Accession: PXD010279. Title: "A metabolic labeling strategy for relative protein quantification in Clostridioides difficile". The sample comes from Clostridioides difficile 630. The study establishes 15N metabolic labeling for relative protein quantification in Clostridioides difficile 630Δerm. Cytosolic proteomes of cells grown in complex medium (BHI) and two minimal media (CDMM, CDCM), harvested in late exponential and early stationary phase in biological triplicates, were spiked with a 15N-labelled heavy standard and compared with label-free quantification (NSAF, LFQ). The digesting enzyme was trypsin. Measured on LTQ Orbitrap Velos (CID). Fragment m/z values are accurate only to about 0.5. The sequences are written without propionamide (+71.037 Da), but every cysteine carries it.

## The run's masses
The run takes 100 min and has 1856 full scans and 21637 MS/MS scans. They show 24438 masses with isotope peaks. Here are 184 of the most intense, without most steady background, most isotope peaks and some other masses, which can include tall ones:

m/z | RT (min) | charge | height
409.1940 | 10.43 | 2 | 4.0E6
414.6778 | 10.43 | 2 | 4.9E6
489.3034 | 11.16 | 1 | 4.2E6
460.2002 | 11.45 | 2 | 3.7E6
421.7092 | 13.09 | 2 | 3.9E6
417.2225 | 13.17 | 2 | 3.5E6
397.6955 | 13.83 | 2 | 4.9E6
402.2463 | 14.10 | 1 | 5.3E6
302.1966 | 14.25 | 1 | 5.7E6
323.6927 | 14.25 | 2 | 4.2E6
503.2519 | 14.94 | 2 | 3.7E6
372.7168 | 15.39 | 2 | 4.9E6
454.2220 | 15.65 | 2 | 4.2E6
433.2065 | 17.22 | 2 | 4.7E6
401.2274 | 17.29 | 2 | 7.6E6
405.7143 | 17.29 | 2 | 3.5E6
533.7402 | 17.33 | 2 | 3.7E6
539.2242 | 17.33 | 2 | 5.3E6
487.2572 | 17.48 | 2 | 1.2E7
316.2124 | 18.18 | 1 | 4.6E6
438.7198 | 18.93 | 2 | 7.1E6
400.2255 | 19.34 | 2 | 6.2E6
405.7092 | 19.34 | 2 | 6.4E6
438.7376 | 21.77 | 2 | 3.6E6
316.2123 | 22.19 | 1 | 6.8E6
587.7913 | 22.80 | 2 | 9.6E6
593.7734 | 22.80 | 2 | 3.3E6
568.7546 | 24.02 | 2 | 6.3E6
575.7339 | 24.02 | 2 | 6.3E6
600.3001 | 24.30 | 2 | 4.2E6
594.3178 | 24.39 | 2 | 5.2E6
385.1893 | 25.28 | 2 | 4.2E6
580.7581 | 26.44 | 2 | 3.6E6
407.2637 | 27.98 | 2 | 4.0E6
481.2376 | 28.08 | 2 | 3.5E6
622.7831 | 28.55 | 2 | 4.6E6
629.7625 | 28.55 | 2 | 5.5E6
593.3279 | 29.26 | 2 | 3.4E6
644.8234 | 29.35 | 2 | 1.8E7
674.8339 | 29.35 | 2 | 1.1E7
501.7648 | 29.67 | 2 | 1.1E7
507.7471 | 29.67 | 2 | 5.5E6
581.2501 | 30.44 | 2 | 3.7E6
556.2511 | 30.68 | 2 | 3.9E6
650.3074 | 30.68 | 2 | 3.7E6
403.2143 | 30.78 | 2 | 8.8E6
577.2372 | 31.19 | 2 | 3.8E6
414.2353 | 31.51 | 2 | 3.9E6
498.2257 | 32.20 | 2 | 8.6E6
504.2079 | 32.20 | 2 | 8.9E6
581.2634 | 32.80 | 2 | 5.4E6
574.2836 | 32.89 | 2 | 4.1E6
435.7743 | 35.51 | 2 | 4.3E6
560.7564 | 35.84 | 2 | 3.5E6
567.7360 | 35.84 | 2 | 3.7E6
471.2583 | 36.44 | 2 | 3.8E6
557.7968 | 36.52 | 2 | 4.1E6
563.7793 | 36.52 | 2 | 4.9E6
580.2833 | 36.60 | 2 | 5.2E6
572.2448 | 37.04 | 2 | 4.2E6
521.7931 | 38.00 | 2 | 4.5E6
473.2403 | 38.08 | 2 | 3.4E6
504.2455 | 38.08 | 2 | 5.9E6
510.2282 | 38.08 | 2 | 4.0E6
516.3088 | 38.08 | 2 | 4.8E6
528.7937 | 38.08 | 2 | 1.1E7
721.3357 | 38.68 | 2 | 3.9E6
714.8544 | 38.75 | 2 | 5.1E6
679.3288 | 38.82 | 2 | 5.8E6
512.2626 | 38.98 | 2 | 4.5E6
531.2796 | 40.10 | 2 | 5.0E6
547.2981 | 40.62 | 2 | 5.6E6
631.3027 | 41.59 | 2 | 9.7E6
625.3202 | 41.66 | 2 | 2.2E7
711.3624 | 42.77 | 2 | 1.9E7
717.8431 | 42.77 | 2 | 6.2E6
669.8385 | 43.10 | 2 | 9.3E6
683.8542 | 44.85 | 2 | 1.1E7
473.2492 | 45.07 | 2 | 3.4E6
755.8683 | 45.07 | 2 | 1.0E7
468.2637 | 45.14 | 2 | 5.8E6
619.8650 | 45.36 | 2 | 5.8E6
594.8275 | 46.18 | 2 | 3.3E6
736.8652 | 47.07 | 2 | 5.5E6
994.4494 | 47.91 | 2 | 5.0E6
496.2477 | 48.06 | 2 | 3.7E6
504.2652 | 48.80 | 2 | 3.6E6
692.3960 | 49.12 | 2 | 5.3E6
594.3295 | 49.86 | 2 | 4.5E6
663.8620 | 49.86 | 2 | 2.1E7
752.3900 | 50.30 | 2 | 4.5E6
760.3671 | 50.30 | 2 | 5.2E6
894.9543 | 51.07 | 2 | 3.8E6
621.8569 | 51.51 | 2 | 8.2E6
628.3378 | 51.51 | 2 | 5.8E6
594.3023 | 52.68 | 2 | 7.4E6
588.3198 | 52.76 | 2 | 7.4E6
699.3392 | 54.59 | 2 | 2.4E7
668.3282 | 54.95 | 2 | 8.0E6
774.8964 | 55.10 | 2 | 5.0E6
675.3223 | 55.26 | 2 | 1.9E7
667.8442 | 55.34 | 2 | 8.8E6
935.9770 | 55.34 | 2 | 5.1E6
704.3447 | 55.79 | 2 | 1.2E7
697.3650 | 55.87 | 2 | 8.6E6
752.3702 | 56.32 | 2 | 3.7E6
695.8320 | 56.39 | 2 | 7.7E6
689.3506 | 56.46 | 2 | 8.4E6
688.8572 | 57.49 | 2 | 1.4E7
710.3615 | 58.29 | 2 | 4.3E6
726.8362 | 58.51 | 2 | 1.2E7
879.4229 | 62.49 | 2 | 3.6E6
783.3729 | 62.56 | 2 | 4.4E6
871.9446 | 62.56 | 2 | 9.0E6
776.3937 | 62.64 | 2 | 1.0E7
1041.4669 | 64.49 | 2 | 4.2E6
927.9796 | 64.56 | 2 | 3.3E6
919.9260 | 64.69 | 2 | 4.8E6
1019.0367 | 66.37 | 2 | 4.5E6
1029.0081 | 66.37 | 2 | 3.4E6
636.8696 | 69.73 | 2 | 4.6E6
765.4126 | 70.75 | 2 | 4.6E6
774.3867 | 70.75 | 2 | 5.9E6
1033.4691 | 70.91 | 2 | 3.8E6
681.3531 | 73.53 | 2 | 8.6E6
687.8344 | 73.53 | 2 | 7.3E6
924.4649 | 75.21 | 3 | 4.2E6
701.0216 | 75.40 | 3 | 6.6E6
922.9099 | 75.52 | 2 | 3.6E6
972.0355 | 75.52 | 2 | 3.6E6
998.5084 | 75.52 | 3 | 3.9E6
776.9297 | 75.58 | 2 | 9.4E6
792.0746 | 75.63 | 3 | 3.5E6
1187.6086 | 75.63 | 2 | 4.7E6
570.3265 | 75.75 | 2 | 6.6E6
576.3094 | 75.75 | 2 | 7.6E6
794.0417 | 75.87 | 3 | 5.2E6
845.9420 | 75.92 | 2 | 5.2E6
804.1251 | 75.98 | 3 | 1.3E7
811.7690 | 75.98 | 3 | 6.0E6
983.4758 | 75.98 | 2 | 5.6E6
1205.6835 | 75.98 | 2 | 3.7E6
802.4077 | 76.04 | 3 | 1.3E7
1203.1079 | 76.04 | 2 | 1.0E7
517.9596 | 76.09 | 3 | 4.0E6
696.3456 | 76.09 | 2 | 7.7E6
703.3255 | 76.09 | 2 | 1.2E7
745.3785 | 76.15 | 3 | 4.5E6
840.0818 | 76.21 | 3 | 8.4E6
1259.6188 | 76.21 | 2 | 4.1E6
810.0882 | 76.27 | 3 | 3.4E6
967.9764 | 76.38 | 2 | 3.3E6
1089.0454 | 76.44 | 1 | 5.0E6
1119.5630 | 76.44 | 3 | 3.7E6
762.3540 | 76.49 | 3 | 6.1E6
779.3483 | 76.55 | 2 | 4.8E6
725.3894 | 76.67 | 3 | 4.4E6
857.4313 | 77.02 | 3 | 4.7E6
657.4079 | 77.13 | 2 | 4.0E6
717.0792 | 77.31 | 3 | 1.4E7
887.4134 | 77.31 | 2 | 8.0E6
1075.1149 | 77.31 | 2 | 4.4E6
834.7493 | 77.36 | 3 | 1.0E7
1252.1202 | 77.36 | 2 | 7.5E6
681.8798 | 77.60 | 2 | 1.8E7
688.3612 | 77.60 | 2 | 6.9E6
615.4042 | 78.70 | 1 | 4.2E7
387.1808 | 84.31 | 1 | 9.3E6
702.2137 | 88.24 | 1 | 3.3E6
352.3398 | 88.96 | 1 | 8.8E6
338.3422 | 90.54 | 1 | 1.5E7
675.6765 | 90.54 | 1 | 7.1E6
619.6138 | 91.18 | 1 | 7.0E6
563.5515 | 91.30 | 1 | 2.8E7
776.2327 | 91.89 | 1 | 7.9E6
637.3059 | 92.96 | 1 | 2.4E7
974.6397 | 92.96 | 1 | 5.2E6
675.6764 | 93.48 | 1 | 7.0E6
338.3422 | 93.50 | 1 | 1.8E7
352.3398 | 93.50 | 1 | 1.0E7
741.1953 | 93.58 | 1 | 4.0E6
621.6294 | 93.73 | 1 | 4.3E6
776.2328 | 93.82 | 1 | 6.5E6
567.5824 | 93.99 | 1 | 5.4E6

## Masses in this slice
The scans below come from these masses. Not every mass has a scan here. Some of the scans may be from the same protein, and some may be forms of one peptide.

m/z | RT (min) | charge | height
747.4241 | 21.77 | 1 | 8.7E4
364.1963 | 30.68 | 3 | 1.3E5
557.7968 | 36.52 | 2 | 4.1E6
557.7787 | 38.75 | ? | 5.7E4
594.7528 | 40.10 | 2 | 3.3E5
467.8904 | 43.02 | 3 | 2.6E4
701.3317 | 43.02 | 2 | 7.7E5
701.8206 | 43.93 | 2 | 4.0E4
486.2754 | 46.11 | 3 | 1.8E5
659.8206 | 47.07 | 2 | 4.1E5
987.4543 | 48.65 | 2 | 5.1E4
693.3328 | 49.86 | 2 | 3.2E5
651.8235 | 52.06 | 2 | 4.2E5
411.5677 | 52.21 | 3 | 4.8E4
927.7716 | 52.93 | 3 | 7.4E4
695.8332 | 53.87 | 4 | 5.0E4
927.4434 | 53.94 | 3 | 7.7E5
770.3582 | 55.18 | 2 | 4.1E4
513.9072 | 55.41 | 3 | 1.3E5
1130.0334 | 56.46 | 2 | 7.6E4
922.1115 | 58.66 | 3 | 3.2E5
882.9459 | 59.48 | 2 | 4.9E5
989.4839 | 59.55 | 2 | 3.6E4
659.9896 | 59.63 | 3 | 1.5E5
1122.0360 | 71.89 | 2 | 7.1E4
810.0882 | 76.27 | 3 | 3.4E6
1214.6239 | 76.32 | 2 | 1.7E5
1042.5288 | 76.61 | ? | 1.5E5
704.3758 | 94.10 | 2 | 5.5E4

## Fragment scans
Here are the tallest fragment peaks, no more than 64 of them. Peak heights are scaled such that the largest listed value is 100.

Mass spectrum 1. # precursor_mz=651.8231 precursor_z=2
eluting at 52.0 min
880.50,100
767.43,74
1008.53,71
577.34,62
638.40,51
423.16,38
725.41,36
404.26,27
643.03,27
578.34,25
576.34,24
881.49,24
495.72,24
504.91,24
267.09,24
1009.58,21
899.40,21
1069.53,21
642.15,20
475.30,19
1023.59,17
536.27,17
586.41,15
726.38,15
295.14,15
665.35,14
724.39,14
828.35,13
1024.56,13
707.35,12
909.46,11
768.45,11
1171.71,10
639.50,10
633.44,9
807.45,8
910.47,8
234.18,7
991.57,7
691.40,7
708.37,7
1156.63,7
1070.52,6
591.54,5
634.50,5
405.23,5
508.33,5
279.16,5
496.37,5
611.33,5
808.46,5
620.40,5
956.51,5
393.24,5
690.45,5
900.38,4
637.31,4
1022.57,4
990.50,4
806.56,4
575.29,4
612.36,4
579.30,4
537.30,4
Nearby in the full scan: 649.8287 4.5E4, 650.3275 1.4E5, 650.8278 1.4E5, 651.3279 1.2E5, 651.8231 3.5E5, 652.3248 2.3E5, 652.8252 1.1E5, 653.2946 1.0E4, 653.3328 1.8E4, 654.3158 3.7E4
Identified fragments: 234.18 (y(2)) | 404.26 (y(4)) | 475.30 (y(5)) | 638.40 (y(6)) | 767.43 (y(7)) | 880.50 (y(8)) | 1008.53 (y(9)) | 504.91 (y(9)^2) | 1171.71 (y(10)) | 586.41 (y(10)^2) | 295.14 (b(2)) | 423.16 (b(3)) | 536.27 (b(4)) | 665.35 (b(5)) | 828.35 (b(6)) | 899.40 (b(7)) | 956.51 (b(8)) | 1069.53 (b(9)) | 1156.63 (b(10)) | 620.40 (y(6)-H2O) | 990.50 (y(9)-H2O) | 991.57 (y(9)-NH3) | 577.34 (y(10)-H2O^2) | 267.09 (a(2)) | 508.33 (a(4)) | 637.31 (a(5)) | 643.03 (precursor-H2O^2) | 537.30 (b(4) isotope) | 639.50 (y(6) isotope) | 768.45 (y(7) isotope) | 881.49 (y(8) isotope) | 900.38 (b(7) isotope) | 1009.58 (y(9) isotope) | 1070.52 (b(9) isotope)
Match: MYQLEYAGLSK
Confidence: 0.99
Source protein: Cell surface protein cwp84 (cwp84, Q183M1)

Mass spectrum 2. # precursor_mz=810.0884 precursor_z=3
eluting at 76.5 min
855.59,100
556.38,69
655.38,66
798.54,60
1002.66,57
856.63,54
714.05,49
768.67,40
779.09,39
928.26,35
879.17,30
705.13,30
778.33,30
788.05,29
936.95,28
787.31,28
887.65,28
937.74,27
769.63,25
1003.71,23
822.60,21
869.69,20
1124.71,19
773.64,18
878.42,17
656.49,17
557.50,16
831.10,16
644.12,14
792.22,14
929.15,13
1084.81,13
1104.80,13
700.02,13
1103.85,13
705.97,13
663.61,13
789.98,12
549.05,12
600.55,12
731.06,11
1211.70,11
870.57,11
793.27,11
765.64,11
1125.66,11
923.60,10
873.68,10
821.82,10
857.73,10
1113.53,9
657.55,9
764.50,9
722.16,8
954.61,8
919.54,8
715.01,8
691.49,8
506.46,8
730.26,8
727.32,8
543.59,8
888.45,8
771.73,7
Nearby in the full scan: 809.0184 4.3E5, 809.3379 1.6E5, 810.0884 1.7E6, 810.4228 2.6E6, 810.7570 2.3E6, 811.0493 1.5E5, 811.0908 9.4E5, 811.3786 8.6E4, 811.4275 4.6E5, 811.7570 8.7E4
Identified fragments: 556.38 (y(6)) | 655.38 (y(7)) | 768.67 (y(8)) | 855.59 (y(9)) | 1002.66 (y(10)) | 506.46 (b(9)^2) | 1124.71 (b(10)) | 1211.70 (b(11)) | 663.61 (b(12)^2) | 714.05 (b(13)^2) | 831.10 (b(15)^2) | 887.65 (b(16)^2) | 936.95 (b(17)^2) | 543.59 (y(11)-H2O^2) | 954.61 (b(8) or y(19)-H2O^2) | 557.50 (y(6) isotope) | 656.49 (y(7) isotope) | 769.63 (y(8) isotope) | 856.63 (y(9) isotope) | 1003.71 (y(10) isotope) | 1125.66 (b(10) isotope)
Match: LPYEHAQDGISNTFSIVPAALGK
Confidence: 0.99
Source protein: Formate acetyltransferase (plfB, Q189V5)

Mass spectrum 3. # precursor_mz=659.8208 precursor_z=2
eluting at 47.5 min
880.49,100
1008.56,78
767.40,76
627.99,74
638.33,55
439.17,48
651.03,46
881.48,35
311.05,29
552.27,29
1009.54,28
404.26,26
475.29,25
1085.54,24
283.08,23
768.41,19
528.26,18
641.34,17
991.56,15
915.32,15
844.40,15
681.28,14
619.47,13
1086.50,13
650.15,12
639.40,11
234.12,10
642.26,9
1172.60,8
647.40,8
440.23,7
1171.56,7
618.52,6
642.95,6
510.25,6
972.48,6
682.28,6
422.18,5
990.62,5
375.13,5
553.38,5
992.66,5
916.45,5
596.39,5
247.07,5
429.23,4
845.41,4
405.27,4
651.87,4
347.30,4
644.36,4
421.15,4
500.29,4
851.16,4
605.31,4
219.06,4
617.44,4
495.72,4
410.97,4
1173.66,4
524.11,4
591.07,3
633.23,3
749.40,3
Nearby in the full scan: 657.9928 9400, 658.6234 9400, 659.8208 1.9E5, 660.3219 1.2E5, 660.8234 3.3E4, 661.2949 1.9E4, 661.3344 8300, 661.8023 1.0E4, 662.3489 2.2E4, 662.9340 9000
Compared with scan 1, this peptide measures about 16.00 Da heavier. The peaks in common include that scan's y(2), y(4), y(5), y(6), y(7), y(8), y(9) and y(10). Shifted by that mass: scan 1's b(2) to 311.05, b(3) to 439.17, b(4) to 552.27, b(5) to 681.28, b(6) to 844.40.
Identified fragments: 234.12 (y(2)) | 347.30 (y(3)) | 404.26 (y(4)) | 475.29 (y(5)) | 638.33 (y(6)) | 767.40 (y(7)) | 880.49 (y(8)) | 1008.56 (y(9)) | 1171.56 (y(10)) | 311.05 (b(2)) | 439.17 (b(3)) | 552.27 (b(4)) | 681.28 (b(5)) | 844.40 (b(6)) | 915.32 (b(7)) | 972.48 (b(8)) | 1085.54 (b(9)) | 1172.60 (b(10)) | 749.40 (y(7)-H2O) | 990.62 (y(9)-H2O) | 991.56 (y(9)-NH3) | 421.15 (b(3)-H2O) | 422.18 (b(3)-NH3) | 283.08 (a(2)) | 651.03 (precursor-H2O^2) | 405.27 (y(4) isotope) | 440.23 (b(3) isotope) | 553.38 (b(4) isotope) | 639.40 (y(6) isotope) | 682.28 (b(5) isotope) | 768.41 (y(7) isotope) | 845.41 (b(6) isotope) | 881.48 (y(8) isotope) | 916.45 (b(7) isotope) | 992.66 (y(9)-NH3 isotope) | 1009.54 (y(9) isotope) | 1086.50 (b(9) isotope) | 1173.66 (b(10) isotope)
Match: M[Oxidation]YQLEYAGLSK
Confidence: 0.99
Source protein: Cell surface protein cwp84 (cwp84, Q183M1)

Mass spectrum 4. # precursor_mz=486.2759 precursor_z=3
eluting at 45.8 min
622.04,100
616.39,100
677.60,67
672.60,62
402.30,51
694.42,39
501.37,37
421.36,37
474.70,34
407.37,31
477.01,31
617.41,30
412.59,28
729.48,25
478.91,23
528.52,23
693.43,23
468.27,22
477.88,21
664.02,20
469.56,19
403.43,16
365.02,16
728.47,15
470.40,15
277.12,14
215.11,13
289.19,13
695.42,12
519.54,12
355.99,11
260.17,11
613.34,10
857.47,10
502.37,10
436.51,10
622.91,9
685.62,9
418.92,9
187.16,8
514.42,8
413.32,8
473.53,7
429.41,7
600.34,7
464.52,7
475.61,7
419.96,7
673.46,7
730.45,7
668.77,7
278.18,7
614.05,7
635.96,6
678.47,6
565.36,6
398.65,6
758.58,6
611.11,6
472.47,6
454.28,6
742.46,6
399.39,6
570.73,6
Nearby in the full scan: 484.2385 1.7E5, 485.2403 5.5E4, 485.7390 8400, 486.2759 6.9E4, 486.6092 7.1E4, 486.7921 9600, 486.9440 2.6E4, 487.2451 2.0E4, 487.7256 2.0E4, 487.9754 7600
Identified fragments: 289.19 (y(2)) | 402.30 (y(3)) | 501.37 (y(4)) | 616.39 (y(5)) | 729.48 (y(6)) | 857.47 (y(7)) | 429.41 (y(7)^2) | 622.04 (y(10)^2) | 672.60 (y(11)^2) | 215.11 (b(2)) | 472.47 (b(4)) | 600.34 (b(5)) | 728.47 (b(6)) | 421.36 (b(7)^2) | 478.91 (b(8)^2) | 528.52 (b(9)^2) | 454.28 (b(4)-H2O) | 519.54 (b(9)-H2O^2) | 187.16 (a(2)) | 365.02 (b(6)^2 or y(6)^2) | 403.43 (y(3) isotope) | 502.37 (y(4) isotope) | 617.41 (y(5) isotope) | 730.45 (y(6) isotope)
Match: LTKEQQLDVINR
Confidence: 0.99
Source protein: Formate acetyltransferase (plfB, Q189V5)

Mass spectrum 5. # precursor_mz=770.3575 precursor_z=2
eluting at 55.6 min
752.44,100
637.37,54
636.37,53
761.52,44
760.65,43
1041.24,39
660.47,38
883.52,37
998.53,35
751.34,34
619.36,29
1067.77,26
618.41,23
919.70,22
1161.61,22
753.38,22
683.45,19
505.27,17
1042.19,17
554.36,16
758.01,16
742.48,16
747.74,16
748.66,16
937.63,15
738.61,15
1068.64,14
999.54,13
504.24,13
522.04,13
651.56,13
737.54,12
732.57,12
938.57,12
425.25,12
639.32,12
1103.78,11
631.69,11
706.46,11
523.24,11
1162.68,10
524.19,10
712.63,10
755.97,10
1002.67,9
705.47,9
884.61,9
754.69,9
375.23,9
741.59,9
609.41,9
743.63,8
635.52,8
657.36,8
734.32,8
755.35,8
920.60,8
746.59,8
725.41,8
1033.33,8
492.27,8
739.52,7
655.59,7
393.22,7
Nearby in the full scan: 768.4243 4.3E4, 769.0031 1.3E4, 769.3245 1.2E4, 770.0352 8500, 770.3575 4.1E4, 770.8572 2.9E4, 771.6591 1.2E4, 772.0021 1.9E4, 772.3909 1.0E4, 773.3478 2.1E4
Identified fragments: 425.25 (y(3)) | 554.36 (y(4)) | 683.45 (y(5)) | 883.52 (y(7)) | 998.53 (y(8)) | 1161.61 (y(9)) | 660.47 (y(11)^2) | 657.36 (b(6)) | 639.32 (b(6)-H2O) | 752.44 (b(7)-H2O or y(6)-H2O) | 761.52 (precursor-H2O^2) | 884.61 (y(7) isotope) | 999.54 (y(8) isotope) | 1162.68 (y(9) isotope)
Match: GYGTYDLSEEHLR
Confidence: 0.99
Source protein: Cell surface protein cwp84 (cwp84, Q183M1)

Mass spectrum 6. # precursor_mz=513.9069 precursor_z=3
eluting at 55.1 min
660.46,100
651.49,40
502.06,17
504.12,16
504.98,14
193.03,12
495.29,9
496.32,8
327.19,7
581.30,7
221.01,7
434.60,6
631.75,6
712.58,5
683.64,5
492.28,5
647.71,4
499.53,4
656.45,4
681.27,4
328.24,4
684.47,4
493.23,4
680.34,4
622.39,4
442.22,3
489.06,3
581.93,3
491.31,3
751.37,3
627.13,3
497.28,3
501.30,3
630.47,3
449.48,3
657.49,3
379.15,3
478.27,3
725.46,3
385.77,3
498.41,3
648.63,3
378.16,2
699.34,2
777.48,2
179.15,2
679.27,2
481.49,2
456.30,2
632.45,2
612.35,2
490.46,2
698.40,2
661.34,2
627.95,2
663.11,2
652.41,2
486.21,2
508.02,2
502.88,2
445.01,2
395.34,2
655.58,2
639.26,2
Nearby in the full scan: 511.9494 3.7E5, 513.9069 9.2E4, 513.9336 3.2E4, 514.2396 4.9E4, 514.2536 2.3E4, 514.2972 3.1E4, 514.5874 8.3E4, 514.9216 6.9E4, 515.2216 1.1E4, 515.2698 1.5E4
Identified fragments: 660.46 (y(11)^2) | 495.29 (y(12)^3) | 221.01 (b(2)) | 379.15 (b(4)) | 651.49 (y(11)-H2O^2) | 193.03 (a(2))
Match: GYGTYDLSEEHLR
Confidence: 0.99
Source protein: Cell surface protein cwp84 (cwp84, Q183M1)

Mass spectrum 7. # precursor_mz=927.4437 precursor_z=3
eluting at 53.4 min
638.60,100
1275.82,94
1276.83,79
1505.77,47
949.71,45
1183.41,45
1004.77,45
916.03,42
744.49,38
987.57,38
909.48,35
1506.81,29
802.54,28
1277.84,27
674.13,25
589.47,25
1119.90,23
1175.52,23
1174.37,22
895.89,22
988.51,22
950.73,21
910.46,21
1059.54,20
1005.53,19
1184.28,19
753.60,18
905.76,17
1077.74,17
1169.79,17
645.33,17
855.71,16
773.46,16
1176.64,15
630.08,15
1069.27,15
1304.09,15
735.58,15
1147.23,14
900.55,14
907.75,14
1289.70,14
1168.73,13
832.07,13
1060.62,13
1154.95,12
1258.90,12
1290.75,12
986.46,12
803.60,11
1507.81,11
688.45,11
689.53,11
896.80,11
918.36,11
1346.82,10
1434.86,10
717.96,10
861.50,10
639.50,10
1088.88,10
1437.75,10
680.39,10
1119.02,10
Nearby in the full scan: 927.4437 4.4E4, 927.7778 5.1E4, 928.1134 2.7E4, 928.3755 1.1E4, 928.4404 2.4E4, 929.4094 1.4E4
Identified fragments: 589.47 (y(5)) | 688.45 (y(6)) | 802.54 (y(7)) | 949.71 (y(8)) | 1077.74 (y(9)) | 1275.82 (y(11)) | 638.60 (y(11)^2) | 1346.82 (y(12)) | 674.13 (y(12)^2) | 1004.77 (y(18)^2) | 1154.95 (y(21)^2) | 1183.41 (y(22)^2) | 645.33 (b(7)) | 773.46 (b(8)) | 1434.86 (b(14)) | 717.96 (b(14)^2) | 1505.77 (b(15)) | 753.60 (b(15)^2) | 1147.23 (b(22)^2) | 744.49 (b(15)-H2O^2) | 855.71 (y(15)^2 or y(24)^3) | 803.60 (y(7) isotope) | 950.73 (y(8) isotope) | 1276.83 (y(11) isotope) | 1506.81 (b(15) isotope)
Match: SEAQGATKPSNM[Oxidation]DTAPTQFNVTDVVR
Confidence: 0.99
Source protein: Cell surface protein cwp84 (cwp84, Q183M1)

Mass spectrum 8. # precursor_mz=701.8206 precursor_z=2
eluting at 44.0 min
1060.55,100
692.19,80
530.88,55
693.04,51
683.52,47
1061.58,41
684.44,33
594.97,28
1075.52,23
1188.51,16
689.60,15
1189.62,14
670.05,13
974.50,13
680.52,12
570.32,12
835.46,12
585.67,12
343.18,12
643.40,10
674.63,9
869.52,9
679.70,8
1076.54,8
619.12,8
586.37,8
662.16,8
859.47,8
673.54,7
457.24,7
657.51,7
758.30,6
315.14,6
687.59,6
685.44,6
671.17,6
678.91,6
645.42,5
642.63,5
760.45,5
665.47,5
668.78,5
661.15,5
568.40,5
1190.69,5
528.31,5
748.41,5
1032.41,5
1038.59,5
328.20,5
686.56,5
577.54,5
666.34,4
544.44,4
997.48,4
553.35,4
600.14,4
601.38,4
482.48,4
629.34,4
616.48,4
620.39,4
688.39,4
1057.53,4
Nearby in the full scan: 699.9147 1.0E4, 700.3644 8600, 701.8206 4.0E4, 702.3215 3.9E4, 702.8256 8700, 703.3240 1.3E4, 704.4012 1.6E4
Identified fragments: 528.31 (y(4)) | 643.40 (y(5)) | 758.30 (y(6)) | 859.47 (y(7)) | 974.50 (y(8)) | 1075.52 (y(9)) | 1188.51 (y(10)) | 594.97 (y(10)^2) | 328.20 (b(3)) | 544.44 (b(5)) | 645.42 (b(6)) | 760.45 (b(7)) | 1038.59 (b(9)) | 1057.53 (y(9)-H2O) | 1076.54 (y(9) isotope) | 1189.62 (y(10) isotope)
Match: TLLTDTDN[Deamidated]YAM[Oxidation]K
Confidence: 0.98
Source protein: Cell surface protein cwp84 (cwp84, Q183M1)

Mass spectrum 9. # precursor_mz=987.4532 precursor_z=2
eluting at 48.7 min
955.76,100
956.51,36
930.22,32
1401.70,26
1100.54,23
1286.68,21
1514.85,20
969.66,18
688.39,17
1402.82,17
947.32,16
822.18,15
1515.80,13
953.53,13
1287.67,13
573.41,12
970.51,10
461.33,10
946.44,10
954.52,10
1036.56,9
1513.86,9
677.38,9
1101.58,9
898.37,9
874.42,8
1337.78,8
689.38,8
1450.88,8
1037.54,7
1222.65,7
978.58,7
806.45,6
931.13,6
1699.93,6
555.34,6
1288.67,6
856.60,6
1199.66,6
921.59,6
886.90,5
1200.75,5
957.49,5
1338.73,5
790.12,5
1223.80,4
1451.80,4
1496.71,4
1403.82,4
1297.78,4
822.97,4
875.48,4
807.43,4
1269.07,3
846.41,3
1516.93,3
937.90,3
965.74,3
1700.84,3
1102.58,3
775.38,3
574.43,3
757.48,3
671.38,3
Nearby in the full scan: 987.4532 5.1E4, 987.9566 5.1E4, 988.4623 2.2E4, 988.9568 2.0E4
Identified fragments: 461.33 (y(5)) | 677.38 (y(7)) | 806.45 (y(8)) | 953.53 (y(9)) | 1100.54 (y(10)) | 1199.66 (y(11)) | 1286.68 (y(12)) | 1401.70 (y(13)) | 1514.85 (y(14)) | 822.18 (y(15)^2) | 930.22 (y(17)^2) | 573.41 (b(5)) | 688.39 (b(6)) | 775.38 (b(7)) | 874.42 (b(8)) | 1297.78 (b(11)) | 1513.86 (b(13)) | 1699.93 (b(15)) | 555.34 (b(5)-H2O) | 671.38 (b(6)-NH3) | 856.60 (b(8)-H2O) | 846.41 (a(8)) | 978.58 (precursor-H2O^2) | 574.43 (b(5) isotope) | 689.38 (b(6) isotope) | 807.43 (y(8) isotope) | 875.48 (b(8) isotope) | 954.52 (y(9) isotope) | 1101.58 (y(10) isotope) | 1200.75 (y(11) isotope) | 1287.67 (y(12) isotope) | 1402.82 (y(13) isotope) | 1515.80 (y(14) isotope) | 1700.84 (b(15) isotope)
Match: DSEKLDSVM[Oxidation]FETDSVGAK
Confidence: 0.99
Source protein: Cell surface protein cwp84 (cwp84, Q183M1)

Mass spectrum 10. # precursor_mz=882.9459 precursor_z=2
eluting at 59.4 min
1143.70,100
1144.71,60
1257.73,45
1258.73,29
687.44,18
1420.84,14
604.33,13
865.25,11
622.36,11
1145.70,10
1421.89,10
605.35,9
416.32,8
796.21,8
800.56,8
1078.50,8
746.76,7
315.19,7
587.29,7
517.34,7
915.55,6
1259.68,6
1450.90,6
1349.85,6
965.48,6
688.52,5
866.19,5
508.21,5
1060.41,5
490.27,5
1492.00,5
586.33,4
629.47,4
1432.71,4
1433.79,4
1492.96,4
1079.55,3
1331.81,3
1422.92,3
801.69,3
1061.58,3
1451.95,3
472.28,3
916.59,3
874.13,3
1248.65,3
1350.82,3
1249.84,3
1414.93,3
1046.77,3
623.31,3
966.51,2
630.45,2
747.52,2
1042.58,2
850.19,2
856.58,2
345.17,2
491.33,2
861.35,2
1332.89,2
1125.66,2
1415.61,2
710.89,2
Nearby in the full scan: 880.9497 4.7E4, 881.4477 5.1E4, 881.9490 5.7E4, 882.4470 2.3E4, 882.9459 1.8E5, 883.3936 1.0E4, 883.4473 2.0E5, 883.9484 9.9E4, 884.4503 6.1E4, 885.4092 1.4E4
Identified fragments: 315.19 (y(3)) | 416.32 (y(4)) | 517.34 (y(5)) | 630.45 (y(6)) | 687.44 (y(7)) | 800.56 (y(8)) | 915.55 (y(9)) | 1046.77 (y(10)) | 1143.70 (y(11)) | 1257.73 (y(12)) | 629.47 (y(12)^2) | 1420.84 (y(13)) | 796.21 (y(15)^2) | 345.17 (b(4)) | 508.21 (b(5)) | 622.36 (b(6)) | 965.48 (b(9)) | 1078.50 (b(10)) | 1248.65 (b(12)) | 1349.85 (b(13)) | 1450.90 (b(14)) | 1125.66 (y(11)-H2O) | 490.27 (b(5)-H2O) | 604.33 (b(6)-H2O) | 1331.81 (b(13)-H2O) | 1432.71 (b(14)-H2O) | 874.13 (precursor-H2O^2) | 623.31 (b(6) isotope) | 688.52 (y(7) isotope) | 801.69 (y(8) isotope) | 916.59 (y(9) isotope) | 966.51 (b(9) isotope) | 1079.55 (b(10) isotope) | 1144.71 (y(11) isotope) | 1249.84 (b(12) isotope) | 1258.73 (y(12) isotope) | 1332.89 (b(13)-H2O isotope) | 1350.82 (b(13) isotope) | 1421.89 (y(13) isotope) | 1451.95 (b(14) isotope)
Match: SSVAYNPMDLGLTTPAK
Confidence: 0.99
Source protein: Cell surface protein cwp84 (cwp84, Q183M1)

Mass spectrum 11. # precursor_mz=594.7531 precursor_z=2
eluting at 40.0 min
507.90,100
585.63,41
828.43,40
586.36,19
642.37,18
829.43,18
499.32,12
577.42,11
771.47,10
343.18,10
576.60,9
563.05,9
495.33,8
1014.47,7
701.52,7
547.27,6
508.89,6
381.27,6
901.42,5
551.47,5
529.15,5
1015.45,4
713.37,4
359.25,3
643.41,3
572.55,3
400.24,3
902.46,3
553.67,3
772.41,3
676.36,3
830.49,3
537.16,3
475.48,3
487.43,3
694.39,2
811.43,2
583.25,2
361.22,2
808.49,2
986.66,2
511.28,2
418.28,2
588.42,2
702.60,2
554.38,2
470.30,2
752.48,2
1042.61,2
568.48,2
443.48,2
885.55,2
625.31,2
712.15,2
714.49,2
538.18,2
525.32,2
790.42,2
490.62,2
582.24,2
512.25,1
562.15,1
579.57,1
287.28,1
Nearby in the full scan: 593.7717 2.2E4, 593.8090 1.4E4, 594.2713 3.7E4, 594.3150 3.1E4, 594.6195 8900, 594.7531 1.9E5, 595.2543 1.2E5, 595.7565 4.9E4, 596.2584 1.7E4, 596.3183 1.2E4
Identified fragments: 381.27 (y(3)) | 495.33 (y(4)) | 642.37 (y(5)) | 771.47 (y(6)) | 828.43 (y(7)) | 507.90 (y(8)^2) | 551.47 (y(9)^2) | 361.22 (b(3)) | 418.28 (b(4)) | 547.27 (b(5)) | 694.39 (b(6)) | 808.49 (b(7)) | 811.43 (y(7)-NH3) | 343.18 (b(3)-H2O) | 400.24 (b(4)-H2O) | 676.36 (b(6)-H2O) | 585.63 (precursor-H2O^2) | 643.41 (y(5) isotope) | 772.41 (y(6) isotope) | 829.43 (y(7) isotope)
Match: SSWGEFNSM[Oxidation]K
Confidence: 0.99
Source protein: Cell surface protein cwp84 (cwp84, Q183M1)

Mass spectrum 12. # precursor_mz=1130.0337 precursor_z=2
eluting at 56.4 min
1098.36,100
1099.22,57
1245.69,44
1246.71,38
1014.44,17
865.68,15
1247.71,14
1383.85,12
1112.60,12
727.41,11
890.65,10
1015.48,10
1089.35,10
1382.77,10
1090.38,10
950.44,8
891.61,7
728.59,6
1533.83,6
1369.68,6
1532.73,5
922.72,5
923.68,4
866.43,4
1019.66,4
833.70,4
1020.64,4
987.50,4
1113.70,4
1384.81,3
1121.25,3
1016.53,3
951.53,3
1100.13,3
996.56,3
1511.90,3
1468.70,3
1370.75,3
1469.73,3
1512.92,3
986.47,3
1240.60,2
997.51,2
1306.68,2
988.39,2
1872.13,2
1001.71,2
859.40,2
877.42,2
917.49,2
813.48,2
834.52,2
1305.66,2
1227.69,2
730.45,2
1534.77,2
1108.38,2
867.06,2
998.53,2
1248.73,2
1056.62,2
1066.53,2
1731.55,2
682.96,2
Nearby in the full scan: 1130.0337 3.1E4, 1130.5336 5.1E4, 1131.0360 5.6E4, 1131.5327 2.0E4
Identified fragments: 727.41 (y(6)) | 890.65 (y(7)) | 1019.66 (y(8)) | 1245.69 (y(10)) | 1382.77 (y(11)) | 1511.90 (y(12)) | 865.68 (y(14)^2) | 987.50 (y(16)^2) | 877.42 (b(8)) | 1014.44 (b(9)) | 1240.60 (b(11)) | 1369.68 (b(12)) | 1532.73 (b(13)) | 1001.71 (y(8)-H2O) | 1227.69 (y(10)-H2O) | 730.45 (b(7)-H2O) | 859.40 (b(8)-H2O) | 996.56 (b(9)-H2O) | 1121.25 (precursor-H2O^2) | 728.59 (y(6) isotope) | 891.61 (y(7) isotope) | 1015.48 (b(9) isotope) | 1246.71 (y(10) isotope) | 1370.75 (b(12) isotope) | 1512.92 (y(12) isotope)
Match: ATLEDAM[Oxidation]EHPEEYPQLTIR
Confidence: 0.99
Source protein: Formate acetyltransferase (plfB, Q189V5)

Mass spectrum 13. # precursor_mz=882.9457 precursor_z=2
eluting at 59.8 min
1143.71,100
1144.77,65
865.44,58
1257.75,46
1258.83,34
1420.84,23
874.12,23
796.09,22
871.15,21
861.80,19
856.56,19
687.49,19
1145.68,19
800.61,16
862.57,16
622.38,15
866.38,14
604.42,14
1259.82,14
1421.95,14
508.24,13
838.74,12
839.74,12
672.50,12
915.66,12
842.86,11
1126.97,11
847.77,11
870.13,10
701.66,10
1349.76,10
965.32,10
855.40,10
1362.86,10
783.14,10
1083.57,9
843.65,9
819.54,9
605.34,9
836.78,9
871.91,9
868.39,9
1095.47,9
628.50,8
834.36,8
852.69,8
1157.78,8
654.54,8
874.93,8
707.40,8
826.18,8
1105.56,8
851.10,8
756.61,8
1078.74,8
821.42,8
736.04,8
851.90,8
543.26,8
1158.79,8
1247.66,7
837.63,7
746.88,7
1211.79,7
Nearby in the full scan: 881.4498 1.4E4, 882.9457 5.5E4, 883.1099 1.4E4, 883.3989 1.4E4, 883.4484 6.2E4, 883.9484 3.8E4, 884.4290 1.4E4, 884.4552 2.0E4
Same precursor as scan 10 and at about the same time. Recurring here: that scan's b(13), y(7), y(8), y(9), y(11), y(12), y(13) and y(15)^2.
Identified fragments: 687.49 (y(7)) | 800.61 (y(8)) | 915.66 (y(9)) | 1143.71 (y(11)) | 1257.75 (y(12)) | 1420.84 (y(13)) | 796.09 (y(15)^2) | 508.24 (b(5)) | 622.38 (b(6)) | 1078.74 (b(10)) | 1349.76 (b(13)) | 604.42 (b(6)-H2O) | 874.12 (precursor-H2O^2) | 1144.77 (y(11) isotope) | 1258.83 (y(12) isotope) | 1421.95 (y(13) isotope)
Match: SSVAYNPMDLGLTTPAK
Confidence: 0.99
Source protein: Cell surface protein cwp84 (cwp84, Q183M1)

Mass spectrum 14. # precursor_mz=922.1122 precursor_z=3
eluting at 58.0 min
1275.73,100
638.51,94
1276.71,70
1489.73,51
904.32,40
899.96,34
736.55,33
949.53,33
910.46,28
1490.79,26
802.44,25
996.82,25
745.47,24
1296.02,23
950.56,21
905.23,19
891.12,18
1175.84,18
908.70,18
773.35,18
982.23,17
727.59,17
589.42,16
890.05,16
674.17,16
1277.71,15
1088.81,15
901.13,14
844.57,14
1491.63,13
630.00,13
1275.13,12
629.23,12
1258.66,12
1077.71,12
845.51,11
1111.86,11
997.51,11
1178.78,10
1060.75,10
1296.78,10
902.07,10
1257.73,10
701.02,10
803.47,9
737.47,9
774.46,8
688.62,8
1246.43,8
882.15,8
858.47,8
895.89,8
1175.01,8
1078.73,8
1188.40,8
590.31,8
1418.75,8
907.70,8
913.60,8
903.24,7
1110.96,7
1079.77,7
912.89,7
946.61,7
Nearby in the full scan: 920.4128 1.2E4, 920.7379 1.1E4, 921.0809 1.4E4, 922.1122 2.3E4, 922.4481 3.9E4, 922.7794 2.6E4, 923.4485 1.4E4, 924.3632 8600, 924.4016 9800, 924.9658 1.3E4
Against scan 7, this peptide measures about 15.99 Da lighter. Shared peaks include scan 7's b(8), y(5), y(7), y(8), y(9), y(11) and y(11)^2. Shifted by that mass, divided by the ion's charge: scan 7's b(14) to 1418.75, b(15) to 1489.73, b(15)^2 to 745.47, y(18)^2 to 996.82, y(22)^2 to 1175.01.
Identified fragments: 589.42 (y(5)) | 802.44 (y(7)) | 949.53 (y(8)) | 1077.71 (y(9)) | 1178.78 (y(10)) | 1275.73 (y(11)) | 638.51 (y(11)^2) | 904.32 (y(16)^2) | 996.82 (y(18)^2) | 1060.75 (y(19)^2) | 1110.96 (y(20)^2) | 1175.01 (y(22)^2) | 1275.13 (y(24)^2) | 773.35 (b(8)) | 1418.75 (b(14)) | 1489.73 (b(15)) | 745.47 (b(15)^2) | 844.57 (b(17)^2) | 908.70 (b(18)^2) | 982.23 (b(19)^2) | 1088.81 (b(21)^2) | 1246.43 (b(24)^2) | 1257.73 (y(11)-H2O) | 1258.66 (y(11)-NH3) | 701.02 (b(14)-H2O^2) | 736.55 (b(15)-H2O^2) | 590.31 (y(5) isotope) | 774.46 (b(8) isotope) | 803.47 (y(7) isotope) | 950.56 (y(8) isotope) | 1078.73 (y(9) isotope) | 1276.71 (y(11) isotope) | 1490.79 (b(15) isotope)
Match: SEAQGATKPSNMDTAPTQFNVTDVVR
Confidence: 0.99
Source protein: Cell surface protein cwp84 (cwp84, Q183M1)

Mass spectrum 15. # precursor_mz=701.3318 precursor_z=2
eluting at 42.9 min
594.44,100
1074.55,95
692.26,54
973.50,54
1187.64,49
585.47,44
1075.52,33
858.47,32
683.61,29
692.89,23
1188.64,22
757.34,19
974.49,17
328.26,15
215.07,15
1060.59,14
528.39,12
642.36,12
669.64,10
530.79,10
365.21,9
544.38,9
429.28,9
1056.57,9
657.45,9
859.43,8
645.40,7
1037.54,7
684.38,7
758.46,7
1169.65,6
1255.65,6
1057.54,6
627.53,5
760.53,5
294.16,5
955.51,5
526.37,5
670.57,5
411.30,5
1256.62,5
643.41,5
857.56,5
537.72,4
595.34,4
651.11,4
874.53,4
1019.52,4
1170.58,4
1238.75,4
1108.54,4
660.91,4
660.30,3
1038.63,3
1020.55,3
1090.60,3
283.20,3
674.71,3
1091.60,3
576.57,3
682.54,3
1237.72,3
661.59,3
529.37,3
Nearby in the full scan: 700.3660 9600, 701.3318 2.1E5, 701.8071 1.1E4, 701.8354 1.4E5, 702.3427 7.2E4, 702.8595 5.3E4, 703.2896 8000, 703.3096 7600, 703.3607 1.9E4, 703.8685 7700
Against scan 8, the neutral mass is about 0.98 Da lighter. Recurring here: scan 8's b(3), b(5), b(6), b(7) and y(4).
Identified fragments: 294.16 (y(2)) | 365.21 (y(3)) | 528.39 (y(4)) | 642.36 (y(5)) | 757.34 (y(6)) | 858.47 (y(7)) | 973.50 (y(8)) | 1074.55 (y(9)) | 1187.64 (y(10)) | 594.44 (y(10)^2) | 215.07 (b(2)) | 328.26 (b(3)) | 429.28 (b(4)) | 544.38 (b(5)) | 645.40 (b(6)) | 760.53 (b(7)) | 874.53 (b(8)) | 1037.54 (b(9)) | 1108.54 (b(10)) | 1255.65 (b(11)) | 955.51 (y(8)-H2O) | 1056.57 (y(9)-H2O) | 1169.65 (y(10)-H2O) | 585.47 (y(10)-H2O^2) | 411.30 (b(4)-H2O) | 526.37 (b(5)-H2O) | 627.53 (b(6)-H2O) | 857.56 (b(8)-NH3) | 1019.52 (b(9)-H2O) | 1090.60 (b(10)-H2O) | 1237.72 (b(11)-H2O) | 692.26 (precursor-H2O^2) | 529.37 (y(4) isotope) | 643.41 (y(5) isotope) | 758.46 (y(6) isotope) | 859.43 (y(7) isotope) | 974.49 (y(8) isotope) | 1038.63 (b(9) isotope) | 1075.52 (y(9) isotope) | 1188.64 (y(10) isotope) | 1256.62 (b(11) isotope)
Match: TLLTDTDNYAM[Oxidation]K
Confidence: 0.99
Source protein: Cell surface protein cwp84 (cwp84, Q183M1)

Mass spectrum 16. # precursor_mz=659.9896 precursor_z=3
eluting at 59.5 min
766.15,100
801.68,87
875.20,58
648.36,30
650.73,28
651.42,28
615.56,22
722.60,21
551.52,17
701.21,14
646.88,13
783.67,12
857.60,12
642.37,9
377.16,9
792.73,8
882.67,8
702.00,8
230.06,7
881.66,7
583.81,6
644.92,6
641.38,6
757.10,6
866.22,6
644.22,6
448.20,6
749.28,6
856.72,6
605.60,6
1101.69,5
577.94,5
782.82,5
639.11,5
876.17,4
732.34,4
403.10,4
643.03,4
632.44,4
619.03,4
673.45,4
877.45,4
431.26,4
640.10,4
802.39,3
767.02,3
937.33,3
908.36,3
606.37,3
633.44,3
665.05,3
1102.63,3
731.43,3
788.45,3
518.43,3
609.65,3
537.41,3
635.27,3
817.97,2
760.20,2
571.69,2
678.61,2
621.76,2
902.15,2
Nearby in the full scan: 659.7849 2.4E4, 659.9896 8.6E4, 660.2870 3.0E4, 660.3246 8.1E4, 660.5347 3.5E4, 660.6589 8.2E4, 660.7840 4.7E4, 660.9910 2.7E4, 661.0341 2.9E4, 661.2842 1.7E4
Identified fragments: 673.45 (y(6)) | 788.45 (y(7)) | 1101.69 (y(10)) | 551.52 (y(10)^2) | 615.56 (y(11)^2) | 665.05 (y(12)^2) | 722.60 (y(13)^2) | 766.15 (y(14)^2) | 801.68 (y(15)^2) | 875.20 (y(16)^2) | 230.06 (b(2)) | 377.16 (b(3)) | 448.20 (b(4)) | 749.28 (b(7)) | 877.45 (b(8)) | 792.73 (y(15)-H2O^2 or y(15)-NH3^2) | 1102.63 (y(10) isotope)
Match: DNFASDVKPESN[Deamidated]GAWLVK
Confidence: 0.95
Source protein: Cell surface protein cwp84 (cwp84, Q183M1)

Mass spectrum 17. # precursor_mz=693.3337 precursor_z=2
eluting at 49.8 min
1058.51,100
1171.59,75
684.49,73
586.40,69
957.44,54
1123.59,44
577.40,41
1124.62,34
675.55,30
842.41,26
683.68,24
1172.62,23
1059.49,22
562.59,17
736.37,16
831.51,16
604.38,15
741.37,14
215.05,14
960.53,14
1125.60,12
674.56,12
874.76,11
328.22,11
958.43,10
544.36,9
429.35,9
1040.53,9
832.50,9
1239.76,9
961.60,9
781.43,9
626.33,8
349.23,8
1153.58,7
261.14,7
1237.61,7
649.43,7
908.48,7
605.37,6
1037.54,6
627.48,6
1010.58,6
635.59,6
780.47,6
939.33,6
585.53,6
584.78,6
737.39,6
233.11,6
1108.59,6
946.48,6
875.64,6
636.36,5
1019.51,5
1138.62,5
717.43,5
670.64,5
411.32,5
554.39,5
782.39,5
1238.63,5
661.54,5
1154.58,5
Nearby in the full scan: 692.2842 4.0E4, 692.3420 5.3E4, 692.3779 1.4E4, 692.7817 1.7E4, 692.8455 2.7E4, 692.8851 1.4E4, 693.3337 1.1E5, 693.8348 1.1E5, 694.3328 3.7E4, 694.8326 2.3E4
Relative to scan 15, the neutral mass is about 16.00 Da lighter. The peaks in common include that scan's b(2), b(3), b(4), b(5), b(9) and b(10). Shifted by that mass: scan 15's y(3) to 349.23, y(5) to 626.33, y(6) to 741.37, y(7) to 842.41, y(8) to 957.44.
Identified fragments: 349.23 (y(3)) | 626.33 (y(5)) | 741.37 (y(6)) | 842.41 (y(7)) | 957.44 (y(8)) | 1058.51 (y(9)) | 1171.59 (y(10)) | 586.40 (y(10)^2) | 215.05 (b(2)) | 328.22 (b(3)) | 429.35 (b(4)) | 544.36 (b(5)) | 1037.54 (b(9)) | 1108.59 (b(10)) | 261.14 (y(2)-NH3) | 939.33 (y(8)-H2O) | 1040.53 (y(9)-H2O) | 1153.58 (y(10)-H2O) | 577.40 (y(10)-H2O^2) | 411.32 (b(4)-H2O) | 1019.51 (b(9)-H2O) | 684.49 (precursor-H2O^2) | 958.43 (y(8) isotope) | 1059.49 (y(9) isotope) | 1172.62 (y(10) isotope)
Match: TLLTDTDNYAMK
Confidence: 0.99
Source protein: Cell surface protein cwp84 (cwp84, Q183M1)

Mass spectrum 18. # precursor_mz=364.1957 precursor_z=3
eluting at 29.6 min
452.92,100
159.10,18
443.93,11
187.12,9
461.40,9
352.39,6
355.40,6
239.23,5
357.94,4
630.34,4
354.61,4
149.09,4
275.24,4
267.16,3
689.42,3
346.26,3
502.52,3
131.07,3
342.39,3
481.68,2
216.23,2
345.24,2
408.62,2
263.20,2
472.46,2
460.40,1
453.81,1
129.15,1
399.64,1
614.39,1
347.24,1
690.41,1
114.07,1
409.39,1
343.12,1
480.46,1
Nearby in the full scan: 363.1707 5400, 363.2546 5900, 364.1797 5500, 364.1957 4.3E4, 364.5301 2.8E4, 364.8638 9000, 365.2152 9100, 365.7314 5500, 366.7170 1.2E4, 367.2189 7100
Identified fragments: 275.24 (y(2)) | 239.23 (y(4)^2) | 689.42 (y(6)) | 452.92 (y(8)^2) | 502.52 (y(9)^2) | 187.12 (b(2)) | 443.93 (y(8)-H2O^2) | 342.39 (b(7)-H2O^2) | 159.10 (a(2)) | 690.41 (y(6) isotope)
Match: SVSKPDSDKK
Confidence: 0.99
Source protein: Cell surface protein cwp84 (cwp84, Q183M1)

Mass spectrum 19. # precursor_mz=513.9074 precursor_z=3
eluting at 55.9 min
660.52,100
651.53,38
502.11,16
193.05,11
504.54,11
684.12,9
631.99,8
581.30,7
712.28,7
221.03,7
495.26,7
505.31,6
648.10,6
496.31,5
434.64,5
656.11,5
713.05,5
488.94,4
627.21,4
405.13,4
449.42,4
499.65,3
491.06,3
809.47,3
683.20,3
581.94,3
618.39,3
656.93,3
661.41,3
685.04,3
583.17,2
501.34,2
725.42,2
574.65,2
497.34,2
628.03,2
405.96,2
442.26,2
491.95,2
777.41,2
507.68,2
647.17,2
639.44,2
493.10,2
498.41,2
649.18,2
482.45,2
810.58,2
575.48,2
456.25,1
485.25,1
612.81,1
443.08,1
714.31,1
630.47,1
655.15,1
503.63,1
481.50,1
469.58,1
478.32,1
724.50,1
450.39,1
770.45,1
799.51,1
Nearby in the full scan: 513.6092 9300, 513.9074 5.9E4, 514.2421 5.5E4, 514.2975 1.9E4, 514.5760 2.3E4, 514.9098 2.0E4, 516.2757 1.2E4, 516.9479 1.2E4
Identified fragments: 442.26 (y(7)^2) | 581.30 (y(9)^2) | 631.99 (y(10)^2) | 660.52 (y(11)^2) | 221.03 (b(2)) | 651.53 (y(11)-H2O^2) | 193.05 (a(2))
Match: GYGTYDLSEEHLR
Confidence: 0.99
Source protein: Cell surface protein cwp84 (cwp84, Q183M1)

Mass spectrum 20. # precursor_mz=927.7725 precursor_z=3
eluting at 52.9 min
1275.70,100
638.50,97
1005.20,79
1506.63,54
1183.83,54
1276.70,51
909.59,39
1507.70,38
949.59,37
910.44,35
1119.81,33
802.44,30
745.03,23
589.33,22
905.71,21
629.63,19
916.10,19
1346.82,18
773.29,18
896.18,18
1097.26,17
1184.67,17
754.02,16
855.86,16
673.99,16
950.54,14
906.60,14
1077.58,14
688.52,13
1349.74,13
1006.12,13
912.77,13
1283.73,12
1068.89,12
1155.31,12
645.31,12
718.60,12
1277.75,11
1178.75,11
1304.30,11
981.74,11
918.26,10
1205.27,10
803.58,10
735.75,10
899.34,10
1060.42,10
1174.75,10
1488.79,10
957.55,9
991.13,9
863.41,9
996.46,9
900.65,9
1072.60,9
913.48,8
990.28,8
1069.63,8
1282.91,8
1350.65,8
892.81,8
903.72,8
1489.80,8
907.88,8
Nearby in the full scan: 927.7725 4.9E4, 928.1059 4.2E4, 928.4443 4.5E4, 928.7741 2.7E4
Against scan 7, the neutral mass is about 0.99 Da heavier. The peaks in common include that scan's y(9), y(11), y(11)^2, y(12), y(12)^2, y(18)^2, y(21)^2 and y(22)^2.
Identified fragments: 589.33 (y(5)) | 688.52 (y(6)) | 802.44 (y(7)) | 949.59 (y(8)) | 1077.58 (y(9)) | 1178.75 (y(10)) | 1275.70 (y(11)) | 638.50 (y(11)^2) | 1346.82 (y(12)) | 673.99 (y(12)^2) | 1005.20 (y(18)^2) | 1119.81 (y(20)^2) | 1155.31 (y(21)^2) | 1183.83 (y(22)^2) | 645.31 (b(7)) | 773.29 (b(8)) | 957.55 (b(10)) | 1072.60 (b(11)) | 718.60 (b(14)^2) | 1506.63 (b(15)) | 754.02 (b(15)^2) | 1097.26 (b(21)^2) | 1205.27 (b(23)^2) | 1304.30 (b(25)^2) | 907.88 (b(18)-H2O^2) | 855.86 (y(15)^2 or y(24)^3) | 803.58 (y(7) isotope) | 950.54 (y(8) isotope) | 1276.70 (y(11) isotope) | 1507.70 (b(15) isotope)
Match: SEAQGATKPSN[Deamidated]M[Oxidation]DTAPTQFNVTDVVR
Confidence: 0.90
Source protein: Cell surface protein cwp84 (cwp84, Q183M1)

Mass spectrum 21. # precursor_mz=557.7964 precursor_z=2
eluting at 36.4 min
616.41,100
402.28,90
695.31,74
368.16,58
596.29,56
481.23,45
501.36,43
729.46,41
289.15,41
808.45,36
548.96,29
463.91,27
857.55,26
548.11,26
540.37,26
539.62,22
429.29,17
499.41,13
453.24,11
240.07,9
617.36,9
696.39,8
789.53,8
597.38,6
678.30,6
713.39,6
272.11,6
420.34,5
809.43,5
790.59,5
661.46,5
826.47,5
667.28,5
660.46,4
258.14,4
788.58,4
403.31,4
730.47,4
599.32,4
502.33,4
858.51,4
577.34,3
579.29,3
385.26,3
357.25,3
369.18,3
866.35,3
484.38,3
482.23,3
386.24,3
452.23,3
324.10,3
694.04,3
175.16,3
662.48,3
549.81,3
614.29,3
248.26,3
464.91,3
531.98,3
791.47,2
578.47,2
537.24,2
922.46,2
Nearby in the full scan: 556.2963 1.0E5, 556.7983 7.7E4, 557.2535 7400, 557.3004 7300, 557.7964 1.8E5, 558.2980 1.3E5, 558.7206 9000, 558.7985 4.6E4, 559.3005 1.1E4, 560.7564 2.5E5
Relative to scan 4, this peptide measures about 342.23 Da lighter. The peaks in common include scan 4's y(2), y(3), y(4), y(5), y(6), y(7) and y(7)^2. Moved by the same mass: that scan's b(5) to 258.14 (b(2) here), b(6) to 386.24 (b(3) here).
Identified fragments: 175.16 (y(1)) | 289.15 (y(2)) | 402.28 (y(3)) | 501.36 (y(4)) | 616.41 (y(5)) | 729.46 (y(6)) | 857.55 (y(7)) | 429.29 (y(7)^2) | 258.14 (b(2)) | 386.24 (b(3)) | 499.41 (b(4)) | 614.29 (b(5)) | 713.39 (b(6)) | 826.47 (b(7)) | 385.26 (y(3)-NH3) | 599.32 (y(5)-NH3) | 240.07 (b(2)-H2O) | 368.16 (b(3)-H2O) | 481.23 (b(4)-H2O) | 596.29 (b(5)-H2O) | 695.31 (b(6)-H2O) | 808.45 (b(7)-H2O) | 922.46 (b(8)-H2O) | 548.96 (precursor-H2O^2) | 403.31 (y(3) isotope) | 502.33 (y(4) isotope) | 617.36 (y(5) isotope) | 730.47 (y(6) isotope) | 858.51 (y(7) isotope)
Match: EQQLDVINR
Confidence: 0.99
Source protein: Formate acetyltransferase (plfB, Q189V5)

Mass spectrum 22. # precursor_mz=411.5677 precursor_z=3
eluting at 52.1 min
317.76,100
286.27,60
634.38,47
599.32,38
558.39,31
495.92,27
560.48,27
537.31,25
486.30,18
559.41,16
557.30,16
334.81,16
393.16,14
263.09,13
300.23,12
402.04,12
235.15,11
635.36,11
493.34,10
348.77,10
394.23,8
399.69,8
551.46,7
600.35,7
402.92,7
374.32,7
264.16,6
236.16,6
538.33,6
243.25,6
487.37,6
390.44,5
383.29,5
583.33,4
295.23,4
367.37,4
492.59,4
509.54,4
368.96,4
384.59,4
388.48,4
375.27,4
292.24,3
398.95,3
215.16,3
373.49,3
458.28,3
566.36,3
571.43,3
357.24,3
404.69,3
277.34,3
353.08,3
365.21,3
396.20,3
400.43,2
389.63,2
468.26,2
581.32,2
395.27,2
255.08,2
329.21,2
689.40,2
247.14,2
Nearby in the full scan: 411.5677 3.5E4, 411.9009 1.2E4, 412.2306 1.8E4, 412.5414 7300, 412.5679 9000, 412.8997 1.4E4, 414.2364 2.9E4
Identified fragments: 537.31 (y(4)) | 634.38 (y(5)) | 317.76 (y(5)^2) | 495.92 (y(8)^2) | 560.48 (y(9)^2) | 486.30 (b(4)) | 599.32 (b(5)) | 300.23 (b(5)^2) | 348.77 (b(6)^2) | 215.16 (a(2)) | 538.33 (y(4) isotope) | 600.35 (b(5) isotope) | 635.36 (y(5) isotope)
Match: LEKDIPYNLK
Confidence: 0.99
Source protein: Cell surface protein cwp84 (cwp84, Q183M1)

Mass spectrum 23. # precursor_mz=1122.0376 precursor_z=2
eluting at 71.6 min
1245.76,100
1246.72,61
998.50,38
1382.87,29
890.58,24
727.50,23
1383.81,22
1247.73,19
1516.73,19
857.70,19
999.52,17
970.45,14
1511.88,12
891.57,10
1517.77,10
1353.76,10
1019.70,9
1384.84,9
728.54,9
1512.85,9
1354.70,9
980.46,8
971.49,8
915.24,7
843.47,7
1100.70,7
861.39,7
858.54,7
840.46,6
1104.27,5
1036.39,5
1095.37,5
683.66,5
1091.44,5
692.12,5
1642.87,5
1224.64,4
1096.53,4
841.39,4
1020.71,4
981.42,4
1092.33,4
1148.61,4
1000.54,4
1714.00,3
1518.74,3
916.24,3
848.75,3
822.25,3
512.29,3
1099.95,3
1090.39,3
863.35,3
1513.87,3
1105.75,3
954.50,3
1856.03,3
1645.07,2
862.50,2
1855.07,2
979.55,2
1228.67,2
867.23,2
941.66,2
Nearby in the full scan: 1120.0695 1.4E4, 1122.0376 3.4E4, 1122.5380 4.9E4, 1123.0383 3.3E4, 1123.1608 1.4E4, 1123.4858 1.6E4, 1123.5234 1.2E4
Compared with scan 12, the neutral mass is about 15.99 Da lighter. Shared peaks include that scan's y(6), y(7), y(8), y(10), y(11) and y(12). Shifted by that mass: that scan's b(8) to 861.39, b(9) to 998.50, b(11) to 1224.64, b(12) to 1353.76, b(13) to 1516.73.
Identified fragments: 727.50 (y(6)) | 890.58 (y(7)) | 1019.70 (y(8)) | 1148.61 (y(9)) | 1245.76 (y(10)) | 1382.87 (y(11)) | 692.12 (y(11)^2) | 1511.88 (y(12)) | 1642.87 (y(13)) | 1714.00 (y(14)) | 857.70 (y(14)^2) | 915.24 (y(15)^2) | 979.55 (y(16)^2) | 861.39 (b(8)) | 998.50 (b(9)) | 1224.64 (b(11)) | 1353.76 (b(12)) | 1516.73 (b(13)) | 1855.07 (b(16)) | 1228.67 (y(10)-NH3) | 512.29 (b(5)-H2O) | 843.47 (b(8)-H2O) | 980.46 (b(9)-H2O) | 970.45 (y(16)-H2O^2 or a(9)) | 728.54 (y(6) isotope) | 862.50 (b(8) isotope) | 891.57 (y(7) isotope) | 981.42 (b(9)-H2O isotope) | 999.52 (b(9) isotope) | 1020.71 (y(8) isotope) | 1246.72 (y(10) isotope) | 1354.70 (b(12) isotope) | 1383.81 (y(11) isotope) | 1512.85 (y(12) isotope) | 1517.77 (b(13) isotope) | 1856.03 (b(16) isotope)
Match: ATLEDAMEHPEEYPQLTIR
Confidence: 0.99
Source protein: Formate acetyltransferase (plfB, Q189V5)

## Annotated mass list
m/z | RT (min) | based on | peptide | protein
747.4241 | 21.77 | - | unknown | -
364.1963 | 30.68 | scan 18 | SVSKPDSDKK | cwp84
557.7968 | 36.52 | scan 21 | EQQLDVINR | plfB
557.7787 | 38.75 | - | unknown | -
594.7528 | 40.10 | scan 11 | SSWGEFNSM[Oxidation]K | cwp84
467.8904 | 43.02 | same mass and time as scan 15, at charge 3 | TLLTDTDNYAM[Oxidation]K | cwp84
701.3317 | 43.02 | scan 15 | TLLTDTDNYAM[Oxidation]K | cwp84
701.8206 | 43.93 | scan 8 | TLLTDTDN[Deamidated]YAM[Oxidation]K | cwp84
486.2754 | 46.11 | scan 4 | LTKEQQLDVINR | plfB
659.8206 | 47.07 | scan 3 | M[Oxidation]YQLEYAGLSK | cwp84
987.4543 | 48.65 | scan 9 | DSEKLDSVM[Oxidation]FETDSVGAK | cwp84
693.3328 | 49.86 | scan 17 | TLLTDTDNYAMK | cwp84
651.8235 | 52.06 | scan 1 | MYQLEYAGLSK | cwp84
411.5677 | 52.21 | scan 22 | LEKDIPYNLK | cwp84
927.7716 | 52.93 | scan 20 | SEAQGATKPSN[Deamidated]M[Oxidation]DTAPTQFNVTDVVR | cwp84
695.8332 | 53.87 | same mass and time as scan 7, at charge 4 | SEAQGATKPSNM[Oxidation]DTAPTQFNVTDVVR | cwp84
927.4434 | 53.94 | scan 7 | SEAQGATKPSNM[Oxidation]DTAPTQFNVTDVVR | cwp84
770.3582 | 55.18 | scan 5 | GYGTYDLSEEHLR | cwp84
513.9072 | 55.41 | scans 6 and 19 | GYGTYDLSEEHLR | cwp84
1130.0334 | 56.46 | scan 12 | ATLEDAM[Oxidation]EHPEEYPQLTIR | plfB
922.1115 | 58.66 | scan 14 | SEAQGATKPSNMDTAPTQFNVTDVVR | cwp84
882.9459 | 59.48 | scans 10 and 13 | SSVAYNPMDLGLTTPAK | cwp84
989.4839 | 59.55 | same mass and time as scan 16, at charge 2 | DNFASDVKPESN[Deamidated]GAWLVK | cwp84
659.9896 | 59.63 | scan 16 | DNFASDVKPESN[Deamidated]GAWLVK | cwp84
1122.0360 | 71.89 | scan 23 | ATLEDAMEHPEEYPQLTIR | plfB
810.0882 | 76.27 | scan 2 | LPYEHAQDGISNTFSIVPAALGK | plfB
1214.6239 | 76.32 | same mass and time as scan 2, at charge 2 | LPYEHAQDGISNTFSIVPAALGK | plfB
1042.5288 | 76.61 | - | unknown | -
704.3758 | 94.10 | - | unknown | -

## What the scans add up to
- Scans 1, 3, 5, 6, 7, 8, 9, 10, 11, 13, 14, 15, 16, 17, 18, 19, 20 and 22: 10 peptides of Cell surface protein cwp84 (cwp84, Q183M1). These scans cover residues 92-108, 133-145, 180-215, 276-303, 314-346 and 363-380 of its 803 residues.
- Scans 2, 4, 12, 21 and 23: 4 peptides of Formate acetyltransferase (plfB, Q189V5). These scans cover residues 642-664, 696-714 and 725-736 of its 743 residues.